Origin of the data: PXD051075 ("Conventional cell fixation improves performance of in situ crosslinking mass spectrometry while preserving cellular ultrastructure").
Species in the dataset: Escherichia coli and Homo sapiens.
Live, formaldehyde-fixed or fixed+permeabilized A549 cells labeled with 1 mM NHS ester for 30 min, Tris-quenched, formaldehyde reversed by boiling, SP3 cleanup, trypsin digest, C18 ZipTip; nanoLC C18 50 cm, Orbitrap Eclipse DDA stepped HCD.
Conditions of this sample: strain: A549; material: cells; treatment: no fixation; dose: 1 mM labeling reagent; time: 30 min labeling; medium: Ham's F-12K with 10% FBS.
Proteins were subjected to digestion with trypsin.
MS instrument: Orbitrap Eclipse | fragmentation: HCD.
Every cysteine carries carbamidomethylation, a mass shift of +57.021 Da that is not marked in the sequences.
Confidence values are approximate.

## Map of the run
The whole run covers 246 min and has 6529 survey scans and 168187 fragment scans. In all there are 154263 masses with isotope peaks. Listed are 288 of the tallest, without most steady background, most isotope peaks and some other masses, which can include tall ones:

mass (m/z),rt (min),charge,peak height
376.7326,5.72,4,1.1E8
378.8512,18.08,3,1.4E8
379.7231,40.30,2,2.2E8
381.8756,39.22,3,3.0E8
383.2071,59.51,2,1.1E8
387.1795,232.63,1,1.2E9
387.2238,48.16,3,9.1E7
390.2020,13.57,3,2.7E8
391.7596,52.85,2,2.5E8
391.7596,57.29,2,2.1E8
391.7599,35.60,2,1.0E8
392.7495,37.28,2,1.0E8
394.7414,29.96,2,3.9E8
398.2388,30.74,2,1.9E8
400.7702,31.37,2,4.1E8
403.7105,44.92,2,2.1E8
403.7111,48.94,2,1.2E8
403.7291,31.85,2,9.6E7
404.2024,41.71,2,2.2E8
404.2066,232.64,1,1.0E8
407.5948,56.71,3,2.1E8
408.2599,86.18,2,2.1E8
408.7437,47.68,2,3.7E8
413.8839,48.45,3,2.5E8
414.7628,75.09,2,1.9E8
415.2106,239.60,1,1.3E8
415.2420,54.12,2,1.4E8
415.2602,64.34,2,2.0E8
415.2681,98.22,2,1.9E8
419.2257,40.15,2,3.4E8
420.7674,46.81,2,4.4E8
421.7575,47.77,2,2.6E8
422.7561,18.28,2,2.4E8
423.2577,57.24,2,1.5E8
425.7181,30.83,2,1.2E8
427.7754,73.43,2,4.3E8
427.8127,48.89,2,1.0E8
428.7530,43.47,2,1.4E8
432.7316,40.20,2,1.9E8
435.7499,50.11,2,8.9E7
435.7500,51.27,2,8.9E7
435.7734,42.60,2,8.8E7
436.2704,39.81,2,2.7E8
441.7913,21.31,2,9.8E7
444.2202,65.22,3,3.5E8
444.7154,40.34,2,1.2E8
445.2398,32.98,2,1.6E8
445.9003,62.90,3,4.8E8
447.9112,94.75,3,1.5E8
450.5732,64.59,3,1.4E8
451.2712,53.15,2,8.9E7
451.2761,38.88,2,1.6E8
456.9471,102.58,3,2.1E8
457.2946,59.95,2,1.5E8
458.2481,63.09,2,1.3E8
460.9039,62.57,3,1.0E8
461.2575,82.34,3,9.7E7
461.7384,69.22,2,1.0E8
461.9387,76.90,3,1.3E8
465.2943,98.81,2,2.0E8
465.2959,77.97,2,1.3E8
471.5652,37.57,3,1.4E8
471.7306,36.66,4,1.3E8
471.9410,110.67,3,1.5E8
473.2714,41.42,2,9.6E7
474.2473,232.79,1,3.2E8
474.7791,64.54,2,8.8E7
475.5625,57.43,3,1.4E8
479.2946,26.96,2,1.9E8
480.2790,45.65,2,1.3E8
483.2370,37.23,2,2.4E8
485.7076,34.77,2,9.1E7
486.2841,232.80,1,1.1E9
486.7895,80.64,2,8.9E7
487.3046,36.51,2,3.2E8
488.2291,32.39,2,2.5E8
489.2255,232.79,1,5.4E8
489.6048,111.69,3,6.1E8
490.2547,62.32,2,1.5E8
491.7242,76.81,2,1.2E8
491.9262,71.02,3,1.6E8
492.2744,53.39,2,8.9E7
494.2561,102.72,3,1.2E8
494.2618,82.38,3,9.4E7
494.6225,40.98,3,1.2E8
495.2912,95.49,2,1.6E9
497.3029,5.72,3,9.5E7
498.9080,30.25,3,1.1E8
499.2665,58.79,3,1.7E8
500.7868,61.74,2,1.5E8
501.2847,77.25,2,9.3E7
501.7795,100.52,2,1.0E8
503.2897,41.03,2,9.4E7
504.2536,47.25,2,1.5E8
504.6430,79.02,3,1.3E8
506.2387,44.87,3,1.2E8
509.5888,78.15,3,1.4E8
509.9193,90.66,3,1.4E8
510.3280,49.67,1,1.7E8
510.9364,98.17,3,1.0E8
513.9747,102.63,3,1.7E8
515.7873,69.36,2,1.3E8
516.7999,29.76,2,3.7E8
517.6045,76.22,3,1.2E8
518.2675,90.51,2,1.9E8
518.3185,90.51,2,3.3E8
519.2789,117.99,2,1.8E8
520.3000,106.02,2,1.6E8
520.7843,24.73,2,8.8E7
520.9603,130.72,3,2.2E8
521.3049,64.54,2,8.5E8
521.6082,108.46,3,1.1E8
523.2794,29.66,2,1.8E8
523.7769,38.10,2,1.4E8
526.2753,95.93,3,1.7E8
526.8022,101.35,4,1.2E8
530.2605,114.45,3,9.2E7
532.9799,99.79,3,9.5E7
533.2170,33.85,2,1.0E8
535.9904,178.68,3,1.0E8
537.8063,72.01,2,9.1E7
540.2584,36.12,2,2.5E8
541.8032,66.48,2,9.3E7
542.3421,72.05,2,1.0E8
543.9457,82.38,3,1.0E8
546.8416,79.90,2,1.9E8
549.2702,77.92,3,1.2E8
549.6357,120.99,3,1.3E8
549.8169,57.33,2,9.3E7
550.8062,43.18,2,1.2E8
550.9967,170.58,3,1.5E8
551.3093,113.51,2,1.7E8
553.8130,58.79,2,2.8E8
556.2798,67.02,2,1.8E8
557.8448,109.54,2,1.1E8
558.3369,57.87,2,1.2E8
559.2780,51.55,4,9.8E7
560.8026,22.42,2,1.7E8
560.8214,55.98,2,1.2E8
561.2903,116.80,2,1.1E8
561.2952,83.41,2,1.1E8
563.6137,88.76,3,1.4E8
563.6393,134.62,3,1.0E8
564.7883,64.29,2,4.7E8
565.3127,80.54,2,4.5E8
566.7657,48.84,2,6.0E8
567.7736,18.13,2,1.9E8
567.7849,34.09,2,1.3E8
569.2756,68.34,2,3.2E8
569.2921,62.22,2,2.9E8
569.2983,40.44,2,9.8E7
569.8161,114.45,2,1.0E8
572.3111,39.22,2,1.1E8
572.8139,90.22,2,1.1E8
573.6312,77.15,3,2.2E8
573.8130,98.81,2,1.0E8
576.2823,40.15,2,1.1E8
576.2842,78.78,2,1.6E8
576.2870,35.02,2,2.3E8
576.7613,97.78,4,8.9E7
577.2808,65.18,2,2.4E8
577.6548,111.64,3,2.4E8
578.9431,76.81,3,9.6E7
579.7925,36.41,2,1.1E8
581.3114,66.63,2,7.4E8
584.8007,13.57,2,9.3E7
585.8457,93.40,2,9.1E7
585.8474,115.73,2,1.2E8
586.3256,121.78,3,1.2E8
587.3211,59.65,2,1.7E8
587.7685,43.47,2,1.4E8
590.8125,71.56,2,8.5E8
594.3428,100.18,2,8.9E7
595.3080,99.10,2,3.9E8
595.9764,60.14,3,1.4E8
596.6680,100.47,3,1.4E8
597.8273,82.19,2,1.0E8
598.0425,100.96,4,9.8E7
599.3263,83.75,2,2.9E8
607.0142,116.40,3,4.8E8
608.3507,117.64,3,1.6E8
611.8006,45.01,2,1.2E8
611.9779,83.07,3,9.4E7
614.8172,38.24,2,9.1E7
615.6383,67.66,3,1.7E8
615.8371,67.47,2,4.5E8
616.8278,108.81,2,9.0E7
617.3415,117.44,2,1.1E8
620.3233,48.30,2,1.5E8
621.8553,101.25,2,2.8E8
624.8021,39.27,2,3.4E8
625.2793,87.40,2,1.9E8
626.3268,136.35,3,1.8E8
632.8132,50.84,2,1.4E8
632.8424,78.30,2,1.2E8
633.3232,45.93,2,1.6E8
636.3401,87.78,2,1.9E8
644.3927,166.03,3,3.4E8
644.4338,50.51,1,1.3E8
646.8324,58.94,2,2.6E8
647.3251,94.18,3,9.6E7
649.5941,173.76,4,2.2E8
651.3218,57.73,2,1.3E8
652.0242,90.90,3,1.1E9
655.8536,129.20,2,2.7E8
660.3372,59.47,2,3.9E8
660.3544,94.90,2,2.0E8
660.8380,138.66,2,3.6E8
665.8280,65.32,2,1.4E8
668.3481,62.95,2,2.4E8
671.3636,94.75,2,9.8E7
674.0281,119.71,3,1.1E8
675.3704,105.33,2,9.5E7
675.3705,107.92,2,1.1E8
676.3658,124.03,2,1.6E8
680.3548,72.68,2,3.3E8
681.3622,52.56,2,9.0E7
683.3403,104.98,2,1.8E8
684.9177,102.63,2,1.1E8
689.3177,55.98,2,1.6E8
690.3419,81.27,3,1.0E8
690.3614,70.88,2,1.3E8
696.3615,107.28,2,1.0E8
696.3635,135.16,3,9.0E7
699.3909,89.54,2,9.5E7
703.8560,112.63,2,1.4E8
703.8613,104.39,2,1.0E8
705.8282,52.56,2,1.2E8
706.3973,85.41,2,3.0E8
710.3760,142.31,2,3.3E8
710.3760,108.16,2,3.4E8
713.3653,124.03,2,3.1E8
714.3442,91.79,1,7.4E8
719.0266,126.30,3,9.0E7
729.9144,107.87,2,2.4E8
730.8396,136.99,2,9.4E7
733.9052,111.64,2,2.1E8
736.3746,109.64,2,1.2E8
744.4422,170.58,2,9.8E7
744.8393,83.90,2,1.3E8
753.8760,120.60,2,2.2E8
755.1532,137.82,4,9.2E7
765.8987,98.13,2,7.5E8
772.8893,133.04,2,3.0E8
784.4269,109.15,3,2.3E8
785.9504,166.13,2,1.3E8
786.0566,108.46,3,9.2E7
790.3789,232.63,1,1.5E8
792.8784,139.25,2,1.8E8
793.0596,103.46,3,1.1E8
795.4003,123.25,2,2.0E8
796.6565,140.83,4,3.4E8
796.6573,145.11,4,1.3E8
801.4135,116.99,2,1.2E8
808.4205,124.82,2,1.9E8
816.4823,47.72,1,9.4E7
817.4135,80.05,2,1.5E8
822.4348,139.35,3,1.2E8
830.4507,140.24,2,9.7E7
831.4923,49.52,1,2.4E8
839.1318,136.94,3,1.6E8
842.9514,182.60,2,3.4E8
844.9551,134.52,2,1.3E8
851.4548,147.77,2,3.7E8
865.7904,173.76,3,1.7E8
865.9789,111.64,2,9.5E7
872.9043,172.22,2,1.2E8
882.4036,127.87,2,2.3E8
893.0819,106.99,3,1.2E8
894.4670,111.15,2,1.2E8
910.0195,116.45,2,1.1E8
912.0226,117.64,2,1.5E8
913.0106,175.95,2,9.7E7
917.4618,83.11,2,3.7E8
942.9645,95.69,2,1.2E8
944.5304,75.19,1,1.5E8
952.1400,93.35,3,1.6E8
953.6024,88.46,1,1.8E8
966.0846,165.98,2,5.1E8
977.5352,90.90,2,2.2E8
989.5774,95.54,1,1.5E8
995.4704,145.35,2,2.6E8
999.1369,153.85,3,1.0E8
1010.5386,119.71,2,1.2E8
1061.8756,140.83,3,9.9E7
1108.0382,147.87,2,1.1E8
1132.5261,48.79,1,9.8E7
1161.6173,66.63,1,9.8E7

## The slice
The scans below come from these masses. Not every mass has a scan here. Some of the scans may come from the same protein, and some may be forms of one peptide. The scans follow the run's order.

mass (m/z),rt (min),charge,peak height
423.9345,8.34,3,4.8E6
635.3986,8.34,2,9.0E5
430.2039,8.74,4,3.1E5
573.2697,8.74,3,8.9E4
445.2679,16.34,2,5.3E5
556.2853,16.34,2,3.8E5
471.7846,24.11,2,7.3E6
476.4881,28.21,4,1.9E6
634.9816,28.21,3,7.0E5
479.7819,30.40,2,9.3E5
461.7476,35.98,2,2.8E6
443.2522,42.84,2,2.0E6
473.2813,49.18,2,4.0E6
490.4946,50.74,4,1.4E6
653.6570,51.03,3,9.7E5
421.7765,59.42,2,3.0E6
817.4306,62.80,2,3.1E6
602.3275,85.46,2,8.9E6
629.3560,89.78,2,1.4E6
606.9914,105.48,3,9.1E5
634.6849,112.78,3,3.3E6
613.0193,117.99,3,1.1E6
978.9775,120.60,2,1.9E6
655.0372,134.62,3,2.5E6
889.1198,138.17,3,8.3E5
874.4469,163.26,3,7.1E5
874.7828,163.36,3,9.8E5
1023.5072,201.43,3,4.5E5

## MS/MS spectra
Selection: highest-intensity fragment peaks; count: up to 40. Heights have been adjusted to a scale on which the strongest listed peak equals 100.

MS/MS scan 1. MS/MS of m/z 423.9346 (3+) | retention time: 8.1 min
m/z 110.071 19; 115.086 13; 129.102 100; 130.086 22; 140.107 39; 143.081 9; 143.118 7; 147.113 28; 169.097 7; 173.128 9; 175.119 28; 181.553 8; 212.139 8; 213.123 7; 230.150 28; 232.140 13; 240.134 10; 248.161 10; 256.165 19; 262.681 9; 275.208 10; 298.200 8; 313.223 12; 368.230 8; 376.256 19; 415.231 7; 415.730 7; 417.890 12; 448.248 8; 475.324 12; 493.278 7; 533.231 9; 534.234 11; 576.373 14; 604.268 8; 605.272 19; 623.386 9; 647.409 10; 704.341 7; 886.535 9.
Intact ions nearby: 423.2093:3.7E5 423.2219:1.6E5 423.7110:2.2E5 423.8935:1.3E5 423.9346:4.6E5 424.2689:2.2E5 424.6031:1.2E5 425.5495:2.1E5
Match: AKLANPSIVTKK [high, 99%]
Protein: DNA polymerase zeta catalytic subunit (REV3L, O60673)
Annotated peaks: {"y(1)-H2O": 129.102, "y(1)-NH3": 130.086, "y(1)": 147.113, "y(2)": 275.208, "b(3)": 313.223, "y(3)": 376.256, "y(4)": 475.324, "y(8)": 886.535}

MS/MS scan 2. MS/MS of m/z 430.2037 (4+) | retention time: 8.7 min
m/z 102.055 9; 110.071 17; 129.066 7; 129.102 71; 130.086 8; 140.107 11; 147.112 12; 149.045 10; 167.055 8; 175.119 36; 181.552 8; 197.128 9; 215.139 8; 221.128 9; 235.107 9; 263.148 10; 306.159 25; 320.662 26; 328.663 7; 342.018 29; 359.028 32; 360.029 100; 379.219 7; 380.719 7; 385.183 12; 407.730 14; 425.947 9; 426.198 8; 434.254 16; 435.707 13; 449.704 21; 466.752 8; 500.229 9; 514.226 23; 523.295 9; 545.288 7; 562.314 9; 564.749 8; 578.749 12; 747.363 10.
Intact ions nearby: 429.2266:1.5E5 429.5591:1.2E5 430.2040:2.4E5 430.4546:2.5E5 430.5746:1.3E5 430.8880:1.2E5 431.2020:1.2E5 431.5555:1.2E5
Match: RPRDDEEEEQKMR [high, 99%]
Protein: Beta-catenin-like protein 1 (CTNNBL1, Q8WYA6)
Annotated peaks: {"imm. E": 102.055, "y(1)": 175.119, "b(4) 2+": 263.148, "y(2)": 306.159, "b(5) 2+": 320.662, "b(6) 2+": 385.183, "precursor-NH3 4+": 425.947, "precursor-NH3 4+ iso1": 426.198, "y(3)": 434.254, "b(7) 2+": 449.704, "b(8) 2+": 514.226, "y(4)-NH3": 545.288, "y(4)": 562.314, "b(9) 2+": 578.749}

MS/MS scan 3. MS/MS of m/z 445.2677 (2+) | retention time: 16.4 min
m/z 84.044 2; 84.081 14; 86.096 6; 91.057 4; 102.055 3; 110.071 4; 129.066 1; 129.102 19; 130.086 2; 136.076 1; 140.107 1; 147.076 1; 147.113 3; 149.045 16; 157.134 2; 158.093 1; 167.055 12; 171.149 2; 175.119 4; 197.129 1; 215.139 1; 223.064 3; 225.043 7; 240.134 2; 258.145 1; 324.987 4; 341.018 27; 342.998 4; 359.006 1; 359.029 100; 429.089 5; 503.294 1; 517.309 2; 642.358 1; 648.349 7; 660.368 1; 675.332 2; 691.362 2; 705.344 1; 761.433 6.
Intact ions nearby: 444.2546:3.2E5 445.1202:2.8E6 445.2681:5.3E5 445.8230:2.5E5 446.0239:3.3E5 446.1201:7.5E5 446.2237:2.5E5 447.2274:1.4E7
Match: KLMTK[Propionyl]GR [very low, 30%]; KLMVKDR [very low, 5%]
Protein: NADPH--cytochrome P450 reductase (POR, P16435), if the peptide is right
Annotated peaks, taking the likeliest candidate: {"imm. K-NH3": 84.081, "imm. L/I": 86.096, "y(1)-NH3": 158.093, "y(1)": 175.119, "y(4)": 517.309, "y(5)": 648.349, "y(6)": 761.433}

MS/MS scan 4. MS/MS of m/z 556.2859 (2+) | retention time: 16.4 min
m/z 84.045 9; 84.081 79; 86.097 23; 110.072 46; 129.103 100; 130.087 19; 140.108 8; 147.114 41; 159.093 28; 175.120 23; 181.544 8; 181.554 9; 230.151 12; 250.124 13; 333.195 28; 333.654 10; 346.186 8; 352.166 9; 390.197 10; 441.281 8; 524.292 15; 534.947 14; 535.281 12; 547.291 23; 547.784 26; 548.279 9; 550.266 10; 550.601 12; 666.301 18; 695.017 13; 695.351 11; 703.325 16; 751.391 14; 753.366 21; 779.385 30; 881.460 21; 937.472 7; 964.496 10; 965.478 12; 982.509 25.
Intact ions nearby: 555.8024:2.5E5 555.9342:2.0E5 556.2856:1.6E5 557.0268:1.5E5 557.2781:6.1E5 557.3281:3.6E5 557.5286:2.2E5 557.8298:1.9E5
Match: QDREHLWK [fairly high, 90%]
Protein: NADPH--cytochrome P450 reductase (POR, P16435)
Annotated peaks: {"imm. E-H2O": 84.045, "imm. K-NH3": 84.081, "imm. L/I": 86.097, "imm. H": 110.072, "y(1)-H2O": 129.103, "y(1)-NH3": 130.087, "y(1)": 147.114, "imm. W": 159.093, "y(2)": 333.195, "b(5) 2+": 333.654, "b(6) 2+": 390.197, "b(5)": 666.301, "y(5)-NH3": 695.351, "a(6)": 751.391, "b(6)": 779.385}

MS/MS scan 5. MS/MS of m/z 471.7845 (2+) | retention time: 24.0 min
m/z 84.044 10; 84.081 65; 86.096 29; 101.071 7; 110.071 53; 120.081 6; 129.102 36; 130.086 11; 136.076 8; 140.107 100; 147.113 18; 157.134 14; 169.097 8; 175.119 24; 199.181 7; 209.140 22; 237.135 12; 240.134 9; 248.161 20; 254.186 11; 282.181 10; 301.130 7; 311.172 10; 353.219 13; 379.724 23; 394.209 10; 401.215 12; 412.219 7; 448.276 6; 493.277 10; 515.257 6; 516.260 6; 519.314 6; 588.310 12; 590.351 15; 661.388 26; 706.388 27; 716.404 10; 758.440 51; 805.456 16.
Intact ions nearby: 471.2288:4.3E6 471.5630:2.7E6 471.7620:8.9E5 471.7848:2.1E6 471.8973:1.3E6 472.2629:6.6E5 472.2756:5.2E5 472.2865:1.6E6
Match: LAPNSIVTK [low, 55%]; LANPSIVTK [very low, 20%]
Annotated peaks, taking the likeliest candidate: {"imm. K-NH3": 84.081, "imm. L/I": 86.096, "y(1)-H2O": 129.102, "y(1)-NH3": 130.086, "y(1)": 147.113, "a(2)": 157.134, "y(2)": 248.161, "a(3)": 254.186, "b(3)": 282.181, "y(7) 2+": 379.724, "int PNSI": 412.219, "y(6)": 661.388, "y(7)": 758.440}

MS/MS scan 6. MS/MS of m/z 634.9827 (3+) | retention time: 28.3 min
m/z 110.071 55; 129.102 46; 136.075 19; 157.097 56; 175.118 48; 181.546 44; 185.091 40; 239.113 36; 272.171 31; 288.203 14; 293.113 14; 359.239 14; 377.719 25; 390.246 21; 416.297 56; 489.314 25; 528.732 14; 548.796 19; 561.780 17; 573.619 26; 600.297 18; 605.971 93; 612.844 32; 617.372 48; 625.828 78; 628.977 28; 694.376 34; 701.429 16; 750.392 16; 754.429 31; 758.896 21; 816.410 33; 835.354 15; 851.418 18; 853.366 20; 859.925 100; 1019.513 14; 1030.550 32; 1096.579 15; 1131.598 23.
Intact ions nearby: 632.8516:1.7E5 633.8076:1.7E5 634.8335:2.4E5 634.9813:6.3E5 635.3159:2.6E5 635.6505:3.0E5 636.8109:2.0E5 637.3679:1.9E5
Match: SPSDEYKDNLHQVSKR [high, 99%]
Protein: mRNA turnover protein 4 homolog (MRTO4, Q9UKD2)
Annotated peaks: {"imm. H": 110.071, "imm. Y": 136.075, "a(2)": 157.097, "y(1)": 175.118, "b(2)": 185.091, "int EY": 293.113, "y(6) 2+": 377.719, "y(3)": 390.246, "y(4)": 489.314, "y(9) 2+": 548.796, "y(14) 3+": 573.619, "y(15) 3+": 605.971, "y(10) 2+": 612.844, "y(5)": 617.372, "precursor-H2O 3+": 628.977, "y(11) 2+": 694.376, "y(6)": 754.429, "y(12) 2+": 758.896, "y(13) 2+": 816.410, "y(14)-NH3 2+": 851.418, "y(14) 2+": 859.925, "y(9)": 1096.579}

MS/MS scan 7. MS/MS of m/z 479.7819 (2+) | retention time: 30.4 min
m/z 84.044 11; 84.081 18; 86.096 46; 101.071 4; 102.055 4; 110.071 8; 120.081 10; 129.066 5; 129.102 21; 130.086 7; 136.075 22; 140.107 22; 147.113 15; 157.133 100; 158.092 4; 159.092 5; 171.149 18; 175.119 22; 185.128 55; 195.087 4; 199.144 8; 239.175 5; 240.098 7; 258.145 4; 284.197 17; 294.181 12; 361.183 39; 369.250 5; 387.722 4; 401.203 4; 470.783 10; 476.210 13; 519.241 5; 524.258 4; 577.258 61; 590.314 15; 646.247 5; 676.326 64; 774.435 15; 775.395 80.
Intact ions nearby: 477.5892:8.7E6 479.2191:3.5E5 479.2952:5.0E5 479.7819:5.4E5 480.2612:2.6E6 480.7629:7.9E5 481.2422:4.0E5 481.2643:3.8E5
Match: ALK[Propionyl]SEVQK [low, 40%]
Protein: Kinectin (KTN1, Q86UP2), if the peptide is right
Annotated peaks: {"imm. E-H2O": 84.044, "imm. K-NH3": 84.081, "imm. L/I": 86.096, "imm. Q": 101.071, "imm. E": 102.055, "y(1)-H2O": 129.102, "y(1)-NH3": 130.086, "y(1)": 147.113, "a(2)": 157.133, "b(2)": 185.128, "y(2)-NH3": 258.145, "b(3)": 369.250, "y(6) 2+": 387.722, "int K[Propionyl]SE": 401.203, "y(5)": 590.314, "y(6)": 774.435}

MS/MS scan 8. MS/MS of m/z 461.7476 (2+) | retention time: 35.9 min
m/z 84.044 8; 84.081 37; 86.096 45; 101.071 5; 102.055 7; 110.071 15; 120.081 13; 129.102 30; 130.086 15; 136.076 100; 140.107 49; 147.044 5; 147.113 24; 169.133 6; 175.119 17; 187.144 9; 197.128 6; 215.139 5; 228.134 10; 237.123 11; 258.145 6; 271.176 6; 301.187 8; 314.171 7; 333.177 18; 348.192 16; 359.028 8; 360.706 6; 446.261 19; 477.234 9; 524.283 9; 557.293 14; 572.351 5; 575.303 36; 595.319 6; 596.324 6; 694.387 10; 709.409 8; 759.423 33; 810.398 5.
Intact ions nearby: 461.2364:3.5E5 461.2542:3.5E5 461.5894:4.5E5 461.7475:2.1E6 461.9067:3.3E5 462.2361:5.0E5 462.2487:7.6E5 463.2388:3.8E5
Match: SFIEAVEK [fairly high, 90%]
Protein: Beta-galactosidase-1-like protein 3 (GLB1L3, Q8NCI6)
Annotated peaks: {"imm. E-H2O": 84.044, "imm. K-NH3": 84.081, "imm. L/I": 86.096, "imm. E": 102.055, "imm. F": 120.081, "y(1)-H2O": 129.102, "y(1)-NH3": 130.086, "y(1)": 147.113, "y(2)-H2O": 258.145, "int IEA": 314.171, "b(3)": 348.192, "y(4)": 446.261, "b(4)": 477.234, "y(5)-H2O": 557.293, "y(5)": 575.303}

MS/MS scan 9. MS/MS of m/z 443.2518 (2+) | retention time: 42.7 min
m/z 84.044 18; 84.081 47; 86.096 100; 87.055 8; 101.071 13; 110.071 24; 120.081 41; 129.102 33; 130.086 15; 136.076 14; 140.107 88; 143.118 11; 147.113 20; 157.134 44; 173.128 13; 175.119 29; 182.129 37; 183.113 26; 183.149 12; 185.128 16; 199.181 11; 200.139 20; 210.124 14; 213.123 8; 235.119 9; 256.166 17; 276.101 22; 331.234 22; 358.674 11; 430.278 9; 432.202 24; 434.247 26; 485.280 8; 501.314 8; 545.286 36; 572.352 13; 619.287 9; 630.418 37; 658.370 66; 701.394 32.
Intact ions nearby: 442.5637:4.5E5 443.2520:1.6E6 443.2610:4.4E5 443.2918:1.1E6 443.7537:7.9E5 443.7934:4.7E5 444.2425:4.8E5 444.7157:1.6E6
Match: not identified

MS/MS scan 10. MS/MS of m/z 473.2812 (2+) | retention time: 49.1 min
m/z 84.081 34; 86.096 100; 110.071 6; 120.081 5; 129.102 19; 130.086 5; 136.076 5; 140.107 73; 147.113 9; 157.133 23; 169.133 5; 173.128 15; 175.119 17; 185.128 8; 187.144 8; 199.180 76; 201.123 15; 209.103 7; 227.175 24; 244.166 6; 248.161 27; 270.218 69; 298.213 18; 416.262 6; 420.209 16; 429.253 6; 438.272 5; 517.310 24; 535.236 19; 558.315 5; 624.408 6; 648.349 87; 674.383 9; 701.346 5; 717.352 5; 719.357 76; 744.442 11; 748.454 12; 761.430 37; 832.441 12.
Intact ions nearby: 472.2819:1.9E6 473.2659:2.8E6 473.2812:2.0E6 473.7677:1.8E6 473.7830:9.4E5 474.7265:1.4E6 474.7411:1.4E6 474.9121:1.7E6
Match: K[Propionyl]LMTK[Propionyl]GR [medium, 65%]; [Propionyl]-KLMTK[Propionyl]GR [very low, 25%]
Protein: NADPH--cytochrome P450 reductase (POR, P16435)
Annotated peaks, taking the likeliest candidate: {"imm. L/I": 86.096, "a(1)": 157.133, "y(1)": 175.119, "a(2)": 270.218, "b(2)": 298.213, "y(3)": 416.262, "b(3)": 429.253, "y(4)": 517.310, "y(5)": 648.349, "y(6)": 761.430}

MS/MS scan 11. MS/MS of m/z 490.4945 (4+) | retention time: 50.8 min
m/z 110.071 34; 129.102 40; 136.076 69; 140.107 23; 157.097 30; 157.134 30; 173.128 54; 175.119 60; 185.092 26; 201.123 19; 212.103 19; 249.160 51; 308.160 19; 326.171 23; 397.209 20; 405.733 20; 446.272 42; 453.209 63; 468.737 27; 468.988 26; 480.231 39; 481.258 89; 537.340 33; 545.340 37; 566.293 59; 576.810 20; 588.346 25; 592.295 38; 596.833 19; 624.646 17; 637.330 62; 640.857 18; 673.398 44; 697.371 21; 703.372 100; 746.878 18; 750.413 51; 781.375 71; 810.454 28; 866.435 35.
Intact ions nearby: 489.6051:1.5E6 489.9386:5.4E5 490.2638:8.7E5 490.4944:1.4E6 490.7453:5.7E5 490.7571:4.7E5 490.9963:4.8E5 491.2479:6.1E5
Against scan 6, the neutral mass is about 56.02 Da heavier. Shared peaks include scan 6's b(2) and y(1). Moved by the same mass, divided by the ion's charge: that scan's y(3) to 446.272, y(4) to 545.340, y(5) to 673.398, y(6) to 810.454, y(6) 2+ to 405.733.
Match: SPSDEYKDNLHQVSK[Propionyl]R [fairly high, 90%]
Protein: mRNA turnover protein 4 homolog (MRTO4, Q9UKD2)
Annotated peaks: {"imm. H": 110.071, "imm. Y": 136.076, "a(2)": 157.097, "y(1)": 175.119, "b(2)": 185.092, "y(6) 2+": 405.733, "y(3)": 446.272, "y(15) 4+": 468.737, "y(15) 4+ iso1": 468.988, "y(4)": 545.340, "y(9) 2+": 576.810, "y(14) 3+": 592.295, "y(15) 3+": 624.646, "y(10) 2+": 640.857, "y(5)": 673.398, "y(6)": 810.454}

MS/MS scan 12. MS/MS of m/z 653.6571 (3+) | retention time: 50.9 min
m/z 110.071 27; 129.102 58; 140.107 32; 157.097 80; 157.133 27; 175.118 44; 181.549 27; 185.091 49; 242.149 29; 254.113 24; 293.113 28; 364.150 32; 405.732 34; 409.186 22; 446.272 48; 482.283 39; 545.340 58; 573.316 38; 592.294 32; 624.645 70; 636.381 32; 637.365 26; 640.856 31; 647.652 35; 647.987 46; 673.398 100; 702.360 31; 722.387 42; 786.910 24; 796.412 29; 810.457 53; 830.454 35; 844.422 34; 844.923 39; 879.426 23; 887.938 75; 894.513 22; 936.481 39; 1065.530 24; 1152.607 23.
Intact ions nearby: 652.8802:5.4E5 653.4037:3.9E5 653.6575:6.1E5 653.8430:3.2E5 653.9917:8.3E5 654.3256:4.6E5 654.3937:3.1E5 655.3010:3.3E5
The same neutral mass as scan 11, at another charge and at about the same time. Shared peaks include scan 11's y(3), y(4), y(5), y(6), y(6) 2+, y(10) 2+, y(14) 3+ and y(15) 3+.
Match: SPSDEYKDNLHQVSK[Propionyl]R [fairly high, 90%]
Protein: mRNA turnover protein 4 homolog (MRTO4, Q9UKD2)
Annotated peaks: {"imm. H": 110.071, "a(2)": 157.097, "y(1)": 175.118, "b(2)": 185.091, "b(3)-H2O": 254.113, "int EY": 293.113, "y(6) 2+": 405.732, "y(3)": 446.272, "y(4)": 545.340, "y(14) 3+": 592.294, "y(15) 3+": 624.645, "y(10) 2+": 640.856, "precursor-H2O 3+": 647.652, "precursor-H2O 3+ iso1": 647.987, "y(5)": 673.398, "y(11) 2+": 722.387, "y(12) 2+": 786.910, "y(6)": 810.457, "y(13) 2+": 844.422, "y(13) 2+ iso1": 844.923, "y(14)-NH3 2+": 879.426, "y(14) 2+": 887.938, "y(9)": 1152.607}

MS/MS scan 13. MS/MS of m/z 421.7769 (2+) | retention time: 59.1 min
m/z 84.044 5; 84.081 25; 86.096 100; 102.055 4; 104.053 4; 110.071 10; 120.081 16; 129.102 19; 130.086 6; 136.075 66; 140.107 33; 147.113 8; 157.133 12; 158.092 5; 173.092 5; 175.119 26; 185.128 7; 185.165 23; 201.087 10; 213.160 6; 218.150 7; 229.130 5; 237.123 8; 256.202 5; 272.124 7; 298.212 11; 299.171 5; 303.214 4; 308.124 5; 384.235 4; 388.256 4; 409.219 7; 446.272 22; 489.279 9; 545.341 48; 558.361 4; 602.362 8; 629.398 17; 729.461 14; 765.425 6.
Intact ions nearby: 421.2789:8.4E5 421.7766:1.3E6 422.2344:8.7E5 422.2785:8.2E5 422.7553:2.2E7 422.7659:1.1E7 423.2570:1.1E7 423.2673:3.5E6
Match: LK[Propionyl]VSLAR [fairly high, 90%]
Protein: RNA-binding protein EWS (EWSR1, Q01844)
Annotated peaks: {"imm. L/I": 86.096, "y(1)-NH3": 158.092, "y(1)": 175.119, "y(2)-NH3": 229.130, "b(2)": 298.212, "y(4)": 446.272, "y(5)": 545.341, "y(6)": 729.461}

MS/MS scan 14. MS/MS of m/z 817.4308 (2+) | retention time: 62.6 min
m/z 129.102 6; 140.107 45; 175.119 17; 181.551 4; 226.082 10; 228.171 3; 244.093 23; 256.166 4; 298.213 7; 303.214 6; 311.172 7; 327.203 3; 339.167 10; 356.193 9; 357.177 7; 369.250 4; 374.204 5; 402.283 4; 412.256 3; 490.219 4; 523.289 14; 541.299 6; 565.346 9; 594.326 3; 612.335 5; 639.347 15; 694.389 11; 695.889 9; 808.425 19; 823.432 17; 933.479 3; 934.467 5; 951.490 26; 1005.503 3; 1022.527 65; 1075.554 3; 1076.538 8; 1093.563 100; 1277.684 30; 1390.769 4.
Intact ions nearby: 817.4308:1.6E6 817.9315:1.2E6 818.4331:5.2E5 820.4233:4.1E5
Match: unassigned

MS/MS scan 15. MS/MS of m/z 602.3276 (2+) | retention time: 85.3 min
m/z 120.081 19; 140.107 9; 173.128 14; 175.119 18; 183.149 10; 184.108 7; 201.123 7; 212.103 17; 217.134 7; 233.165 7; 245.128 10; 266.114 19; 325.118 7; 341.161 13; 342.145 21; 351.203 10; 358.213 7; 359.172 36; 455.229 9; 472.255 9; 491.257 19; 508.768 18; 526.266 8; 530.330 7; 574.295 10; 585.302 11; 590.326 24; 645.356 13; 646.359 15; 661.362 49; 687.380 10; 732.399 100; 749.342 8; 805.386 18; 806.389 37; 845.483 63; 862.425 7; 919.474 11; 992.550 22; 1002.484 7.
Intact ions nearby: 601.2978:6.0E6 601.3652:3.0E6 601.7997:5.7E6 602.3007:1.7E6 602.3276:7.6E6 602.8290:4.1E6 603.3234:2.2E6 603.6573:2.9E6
Match: NPFLAAVTTNR [high, 99%]
Protein: NADPH--cytochrome P450 reductase (POR, P16435)
Annotated peaks: {"imm. F": 120.081, "int VT-CO": 173.128, "y(1)": 175.119, "a(2)": 184.108, "int VT": 201.123, "b(2)": 212.103, "int PF-CO": 217.134, "int PF": 245.128, "b(3)-H2O": 341.161, "b(3)-NH3": 342.145, "int PFL": 358.213, "b(3)": 359.172, "b(4)-NH3": 455.229, "b(4)": 472.255, "y(4)": 491.257, "b(5)-NH3": 526.266, "y(5)": 590.326, "y(6)": 661.362, "y(7)": 732.399, "y(8)": 845.483, "y(9)": 992.550}

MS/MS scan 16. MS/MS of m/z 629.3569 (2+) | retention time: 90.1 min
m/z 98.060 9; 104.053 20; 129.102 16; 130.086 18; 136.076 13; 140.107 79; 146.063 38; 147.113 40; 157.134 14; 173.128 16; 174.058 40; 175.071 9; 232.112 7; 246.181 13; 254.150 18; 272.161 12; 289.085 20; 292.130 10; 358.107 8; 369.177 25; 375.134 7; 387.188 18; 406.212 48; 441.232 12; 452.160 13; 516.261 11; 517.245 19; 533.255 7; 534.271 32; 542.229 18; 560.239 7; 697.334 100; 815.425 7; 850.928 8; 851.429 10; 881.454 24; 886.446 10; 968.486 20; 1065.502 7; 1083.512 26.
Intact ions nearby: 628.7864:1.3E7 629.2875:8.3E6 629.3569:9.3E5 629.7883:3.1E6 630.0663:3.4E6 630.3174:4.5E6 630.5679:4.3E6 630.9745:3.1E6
Match: no reliable match

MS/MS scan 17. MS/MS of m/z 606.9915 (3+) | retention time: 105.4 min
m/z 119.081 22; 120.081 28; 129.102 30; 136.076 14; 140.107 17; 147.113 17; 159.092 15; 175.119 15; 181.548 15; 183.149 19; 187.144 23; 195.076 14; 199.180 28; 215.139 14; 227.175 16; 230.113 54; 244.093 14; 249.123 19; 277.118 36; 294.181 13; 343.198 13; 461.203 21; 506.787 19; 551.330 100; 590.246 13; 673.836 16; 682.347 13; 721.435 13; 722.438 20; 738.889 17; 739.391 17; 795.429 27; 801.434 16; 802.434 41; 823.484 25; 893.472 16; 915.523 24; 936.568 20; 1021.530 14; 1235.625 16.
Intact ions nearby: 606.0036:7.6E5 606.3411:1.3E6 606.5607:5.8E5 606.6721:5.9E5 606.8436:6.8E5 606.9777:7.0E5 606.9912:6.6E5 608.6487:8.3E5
Match: TQLLQDVQDENKLFK [high, 99%]
Protein: Kinectin (KTN1, Q86UP2)
Annotated peaks: {"imm. F": 120.081, "y(1)-H2O": 129.102, "y(1)": 147.113, "b(2)": 230.113, "y(2)": 294.181, "b(3)": 343.198, "y(11)-NH3 2+": 673.836, "y(11) 2+": 682.347, "y(12) 2+": 738.889, "y(12) 2+ iso1": 739.391, "y(13) 2+": 795.429, "y(7)": 893.472, "y(8)": 1021.530, "y(10)": 1235.625}

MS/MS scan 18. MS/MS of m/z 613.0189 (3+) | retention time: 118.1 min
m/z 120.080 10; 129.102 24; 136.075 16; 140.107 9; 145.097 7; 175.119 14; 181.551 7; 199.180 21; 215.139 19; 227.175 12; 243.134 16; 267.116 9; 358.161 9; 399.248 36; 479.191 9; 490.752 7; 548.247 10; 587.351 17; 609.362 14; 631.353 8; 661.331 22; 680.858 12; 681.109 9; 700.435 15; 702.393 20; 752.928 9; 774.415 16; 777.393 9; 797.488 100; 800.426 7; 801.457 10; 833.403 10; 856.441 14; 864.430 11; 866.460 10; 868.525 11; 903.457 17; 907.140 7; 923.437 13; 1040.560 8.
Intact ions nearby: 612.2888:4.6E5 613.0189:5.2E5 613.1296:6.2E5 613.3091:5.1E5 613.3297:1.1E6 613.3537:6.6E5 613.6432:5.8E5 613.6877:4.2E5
Match: LEDLKEQLAPLEK[Propionyl]VR [fairly high, 90%]
Protein: Calcium uniporter protein, mitochondrial (MCU, Q8NE86)
Annotated peaks: {"y(1)": 175.119, "a(2)": 215.139, "b(2)": 243.134, "b(3)": 358.161, "y(6) 2+": 399.248, "y(4)": 587.351, "y(5)": 700.435, "y(6)": 797.488, "b(7)": 856.441, "y(7)": 868.525, "b(9)": 1040.560}

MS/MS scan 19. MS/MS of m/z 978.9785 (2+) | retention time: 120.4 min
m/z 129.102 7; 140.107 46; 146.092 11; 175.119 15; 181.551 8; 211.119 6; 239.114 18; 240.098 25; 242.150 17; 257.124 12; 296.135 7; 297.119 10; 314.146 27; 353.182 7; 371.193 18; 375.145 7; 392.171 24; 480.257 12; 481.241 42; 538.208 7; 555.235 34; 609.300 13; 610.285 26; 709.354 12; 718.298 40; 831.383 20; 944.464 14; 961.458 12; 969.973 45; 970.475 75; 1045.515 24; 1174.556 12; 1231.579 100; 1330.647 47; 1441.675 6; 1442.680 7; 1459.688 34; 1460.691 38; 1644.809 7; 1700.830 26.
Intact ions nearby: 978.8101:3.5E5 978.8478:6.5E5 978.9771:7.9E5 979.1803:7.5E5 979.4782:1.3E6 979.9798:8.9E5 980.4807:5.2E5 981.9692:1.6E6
Match: QQGK[Propionyl]EVGETLLYYGCR [fairly high, 90%]
Protein: NADPH--cytochrome P450 reductase (POR, P16435)
Annotated peaks: {"y(1)": 175.119, "b(2)-H2O": 239.114, "b(2)-NH3": 240.098, "int GK[Propionyl]": 242.150, "b(2)": 257.124, "b(3)-H2O": 296.135, "b(3)-NH3": 297.119, "b(3)": 314.146, "int GK[Propionyl]E-H2O": 353.182, "int GK[Propionyl]E": 371.193, "y(3)-NH3": 375.145, "y(3)": 392.171, "b(4)-H2O": 480.257, "b(4)-NH3": 481.241, "y(4)-NH3": 538.208, "y(4)": 555.235, "b(5)-H2O": 609.300, "b(5)-NH3": 610.285, "b(6)-NH3": 709.354, "y(5)": 718.298, "y(6)": 831.383, "y(7)": 944.464, "precursor-H2O 2+": 969.973, "precursor-H2O 2+ iso1": 970.475, "y(8)": 1045.515, "y(9)": 1174.556, "y(10)": 1231.579, "y(11)": 1330.647, "y(12)-H2O": 1441.675, "y(12)-H2O iso1": 1442.680, "y(12)": 1459.688, "y(12) iso1": 1460.691, "y(14)": 1700.830}

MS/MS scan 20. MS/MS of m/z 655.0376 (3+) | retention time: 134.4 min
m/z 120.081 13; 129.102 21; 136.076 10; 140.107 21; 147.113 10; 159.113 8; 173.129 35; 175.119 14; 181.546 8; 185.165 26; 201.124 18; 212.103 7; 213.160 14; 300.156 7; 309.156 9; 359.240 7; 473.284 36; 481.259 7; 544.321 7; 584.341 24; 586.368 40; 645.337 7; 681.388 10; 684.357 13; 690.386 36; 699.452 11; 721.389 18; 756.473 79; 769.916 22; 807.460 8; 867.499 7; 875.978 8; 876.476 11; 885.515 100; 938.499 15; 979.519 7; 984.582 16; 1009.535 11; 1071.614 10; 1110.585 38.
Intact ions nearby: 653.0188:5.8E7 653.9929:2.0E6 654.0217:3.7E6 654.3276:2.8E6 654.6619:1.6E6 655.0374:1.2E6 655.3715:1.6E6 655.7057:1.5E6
Match: VLKDQPPNSVEGLLNALR [high, 99%]
Protein: CYFIP-related Rac1 interactor B (CYRIB, Q9NUQ9)
Annotated peaks: {"y(1)": 175.119, "a(2)": 185.165, "int PN": 212.103, "b(2)": 213.160, "int EGL": 300.156, "int PPN": 309.156, "y(3)": 359.240, "y(4)": 473.284, "b(9)-H2O 2+": 481.259, "b(5)": 584.341, "y(5)": 586.368, "b(6)": 681.388, "y(13) 2+": 690.386, "y(6)": 699.452, "y(7)": 756.473, "y(8)-H2O": 867.499, "y(16) 2+": 875.978, "y(16) 2+ iso1": 876.476, "y(8)": 885.515, "b(9)": 979.519, "y(9)": 984.582, "y(10)": 1071.614}
Probably mixed in: TVTAMDVVYALK, charge 2, m/z 655.85; its peaks: y(1) 147.113, b(2) 201.124, y(7) 807.460, y(8) 938.499, y(9) 1009.535, y(10) 1110.585

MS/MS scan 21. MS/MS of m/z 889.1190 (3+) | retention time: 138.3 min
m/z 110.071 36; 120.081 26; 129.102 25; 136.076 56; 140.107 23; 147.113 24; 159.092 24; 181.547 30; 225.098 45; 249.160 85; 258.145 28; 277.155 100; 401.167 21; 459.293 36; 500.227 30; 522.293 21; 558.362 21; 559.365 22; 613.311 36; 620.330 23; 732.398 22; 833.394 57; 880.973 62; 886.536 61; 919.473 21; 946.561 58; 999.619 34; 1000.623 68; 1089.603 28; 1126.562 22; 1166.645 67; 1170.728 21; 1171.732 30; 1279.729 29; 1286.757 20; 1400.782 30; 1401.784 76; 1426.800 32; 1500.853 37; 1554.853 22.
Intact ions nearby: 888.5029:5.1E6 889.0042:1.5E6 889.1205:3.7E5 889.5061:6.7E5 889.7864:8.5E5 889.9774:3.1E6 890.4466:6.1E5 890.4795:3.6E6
Match: SYENQKPPFDAK[Propionyl]NPFLAAVTTNR at M+1 [very low, 30%]; SYENQK[Propionyl]PPFDAKNPFLAAVTTNR at M+1 [very low, 5%]
Protein: NADPH--cytochrome P450 reductase (POR, P16435), if the peptide is right
Annotated peaks, taking the likeliest candidate: {"imm. F": 120.081, "imm. Y": 136.076, "y(7)": 732.398, "y(10)": 1089.603}

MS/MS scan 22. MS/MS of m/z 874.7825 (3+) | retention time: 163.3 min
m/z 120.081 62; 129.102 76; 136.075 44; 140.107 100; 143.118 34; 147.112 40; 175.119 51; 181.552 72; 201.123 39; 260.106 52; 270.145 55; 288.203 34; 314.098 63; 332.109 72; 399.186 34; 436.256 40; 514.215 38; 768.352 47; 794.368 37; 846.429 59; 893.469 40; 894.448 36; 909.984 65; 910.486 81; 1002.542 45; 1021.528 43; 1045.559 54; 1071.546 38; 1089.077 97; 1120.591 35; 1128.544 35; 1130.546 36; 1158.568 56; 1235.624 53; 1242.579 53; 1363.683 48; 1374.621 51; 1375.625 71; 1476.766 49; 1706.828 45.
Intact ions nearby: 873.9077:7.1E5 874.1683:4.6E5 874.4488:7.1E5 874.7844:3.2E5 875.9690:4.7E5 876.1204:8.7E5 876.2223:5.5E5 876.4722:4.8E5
Match: ESDLSSK[Propionyl]TQLLQDVQDENKLFK at M+1 [fairly high, 90%]
Protein: Kinectin (KTN1, Q86UP2)
Annotated peaks: {"imm. F": 120.081, "y(1)-H2O": 129.102, "y(1)": 147.112, "b(3)-H2O": 314.098, "b(3)": 332.109, "b(5)-H2O": 514.215, "y(7)": 893.469, "y(15) 2+": 909.984, "y(15) 2+ iso1": 910.486, "y(8)": 1021.528, "y(17) 2+": 1045.559, "y(18) 2+": 1089.077, "y(9)": 1120.591, "b(10)-NH3": 1128.544, "y(10)": 1235.624, "y(11)": 1363.683, "y(12)": 1476.766}

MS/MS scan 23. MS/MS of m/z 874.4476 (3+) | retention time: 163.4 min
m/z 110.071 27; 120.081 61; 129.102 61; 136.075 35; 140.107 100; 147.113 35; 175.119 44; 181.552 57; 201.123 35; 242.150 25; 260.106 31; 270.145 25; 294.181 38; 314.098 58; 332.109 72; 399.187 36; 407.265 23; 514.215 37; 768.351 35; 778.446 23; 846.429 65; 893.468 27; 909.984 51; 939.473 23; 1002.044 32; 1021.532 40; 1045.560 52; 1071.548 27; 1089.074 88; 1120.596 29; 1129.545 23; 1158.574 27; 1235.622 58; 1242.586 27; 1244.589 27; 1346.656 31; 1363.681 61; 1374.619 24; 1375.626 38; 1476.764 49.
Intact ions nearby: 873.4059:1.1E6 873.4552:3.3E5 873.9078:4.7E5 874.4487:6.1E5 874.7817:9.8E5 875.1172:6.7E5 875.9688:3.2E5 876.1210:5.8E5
Compared with scan 17, this peptide measures about 802.37 Da heavier. The peaks in common include scan 17's y(1), y(2), y(7), y(8) and y(10).
Match: ESDLSSK[Propionyl]TQLLQDVQDENKLFK [fairly high, 90%]
Protein: Kinectin (KTN1, Q86UP2)
Annotated peaks: {"imm. F": 120.081, "y(1)-H2O": 129.102, "y(1)": 147.113, "int LS": 201.123, "int QL": 242.150, "y(2)": 294.181, "b(3)-H2O": 314.098, "b(3)": 332.109, "y(3)": 407.265, "b(5)-H2O": 514.215, "y(6)": 778.446, "y(7)": 893.468, "y(15) 2+": 909.984, "y(16) 2+": 1002.044, "y(8)": 1021.532, "y(17) 2+": 1045.560, "y(18) 2+": 1089.074, "y(9)": 1120.596, "y(10)": 1235.622, "y(11)-NH3": 1346.656, "y(11)": 1363.681, "y(12)": 1476.764}

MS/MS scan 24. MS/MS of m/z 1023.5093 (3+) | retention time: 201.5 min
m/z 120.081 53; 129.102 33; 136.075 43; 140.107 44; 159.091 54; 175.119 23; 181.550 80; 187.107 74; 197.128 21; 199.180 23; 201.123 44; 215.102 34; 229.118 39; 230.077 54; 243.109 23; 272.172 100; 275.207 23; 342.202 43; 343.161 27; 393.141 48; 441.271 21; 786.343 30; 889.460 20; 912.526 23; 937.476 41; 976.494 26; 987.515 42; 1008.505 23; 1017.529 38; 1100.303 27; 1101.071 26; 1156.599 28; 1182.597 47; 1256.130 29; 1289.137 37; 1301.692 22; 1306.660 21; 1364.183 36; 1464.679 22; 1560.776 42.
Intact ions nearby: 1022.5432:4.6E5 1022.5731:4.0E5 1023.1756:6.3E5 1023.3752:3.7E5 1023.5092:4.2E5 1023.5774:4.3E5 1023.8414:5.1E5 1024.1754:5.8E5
Match: DVQNTFYDIVAELGAMEHAQAVDYIKK [fairly high, 90%]
Protein: NADPH--cytochrome P450 reductase (POR, P16435)
Annotated peaks: {"imm. F": 120.081, "y(1)-H2O": 129.102, "imm. Y": 136.075, "a(2)": 187.107, "b(2)": 215.102, "y(2)": 275.207, "b(3)": 343.161, "y(17) 2+": 937.476, "y(20) 2+": 1101.071, "y(21) 2+": 1182.597, "y(22) 2+": 1256.130, "y(11)": 1301.692, "y(23) 2+": 1306.660, "y(14)": 1560.776}

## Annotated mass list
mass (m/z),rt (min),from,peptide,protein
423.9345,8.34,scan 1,AKLANPSIVTKK,REV3L
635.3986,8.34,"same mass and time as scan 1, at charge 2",AKLANPSIVTKK,REV3L
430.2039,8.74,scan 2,RPRDDEEEEQKMR,CTNNBL1
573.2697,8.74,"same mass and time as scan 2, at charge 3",RPRDDEEEEQKMR,CTNNBL1
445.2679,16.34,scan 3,KLMTK[Propionyl]GR (only a guess),"POR, if the peptide is right"
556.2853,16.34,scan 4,QDREHLWK,POR
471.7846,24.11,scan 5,LAPNSIVTK (uncertain),-
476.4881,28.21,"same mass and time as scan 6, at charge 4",SPSDEYKDNLHQVSKR,MRTO4
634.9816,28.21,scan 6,SPSDEYKDNLHQVSKR,MRTO4
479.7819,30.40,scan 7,ALK[Propionyl]SEVQK (only a guess),"KTN1, if the peptide is right"
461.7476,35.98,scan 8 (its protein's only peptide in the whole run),SFIEAVEK,GLB1L3 (rests on one peptide)
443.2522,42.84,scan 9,unknown,-
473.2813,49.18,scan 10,K[Propionyl]LMTK[Propionyl]GR (site uncertain),POR
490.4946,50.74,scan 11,SPSDEYKDNLHQVSK[Propionyl]R,MRTO4
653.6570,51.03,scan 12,SPSDEYKDNLHQVSK[Propionyl]R,MRTO4
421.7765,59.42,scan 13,LK[Propionyl]VSLAR,EWSR1
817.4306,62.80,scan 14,unknown,-
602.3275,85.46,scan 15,NPFLAAVTTNR,POR
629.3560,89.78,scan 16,unknown,-
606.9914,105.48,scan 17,TQLLQDVQDENKLFK,KTN1
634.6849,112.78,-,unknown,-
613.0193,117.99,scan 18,LEDLKEQLAPLEK[Propionyl]VR,MCU
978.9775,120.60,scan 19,QQGK[Propionyl]EVGETLLYYGCR,POR
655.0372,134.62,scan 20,VLKDQPPNSVEGLLNALR,CYRIB
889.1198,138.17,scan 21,SYENQKPPFDAK[Propionyl]NPFLAAVTTNR at M+1 (only a guess),"POR, if the peptide is right"
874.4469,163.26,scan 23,ESDLSSK[Propionyl]TQLLQDVQDENKLFK,KTN1
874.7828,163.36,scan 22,ESDLSSK[Propionyl]TQLLQDVQDENKLFK at M+1,KTN1
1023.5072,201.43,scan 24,DVQNTFYDIVAELGAMEHAQAVDYIKK,POR

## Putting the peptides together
- Scans 4, 10, 15, 19 and 24: 5 peptides of NADPH--cytochrome P450 reductase (POR, P16435). These scans cover residues 280-290, 552-567, 611-618 and 638-670 of its 677 residues. Scans 3 and 21 may belong here too.
- Scans 17, 22 and 23: 2 peptides of Kinectin (KTN1, Q86UP2). These scans cover residues 953-974 of its 1357 residues. Scan 7 may belong here too.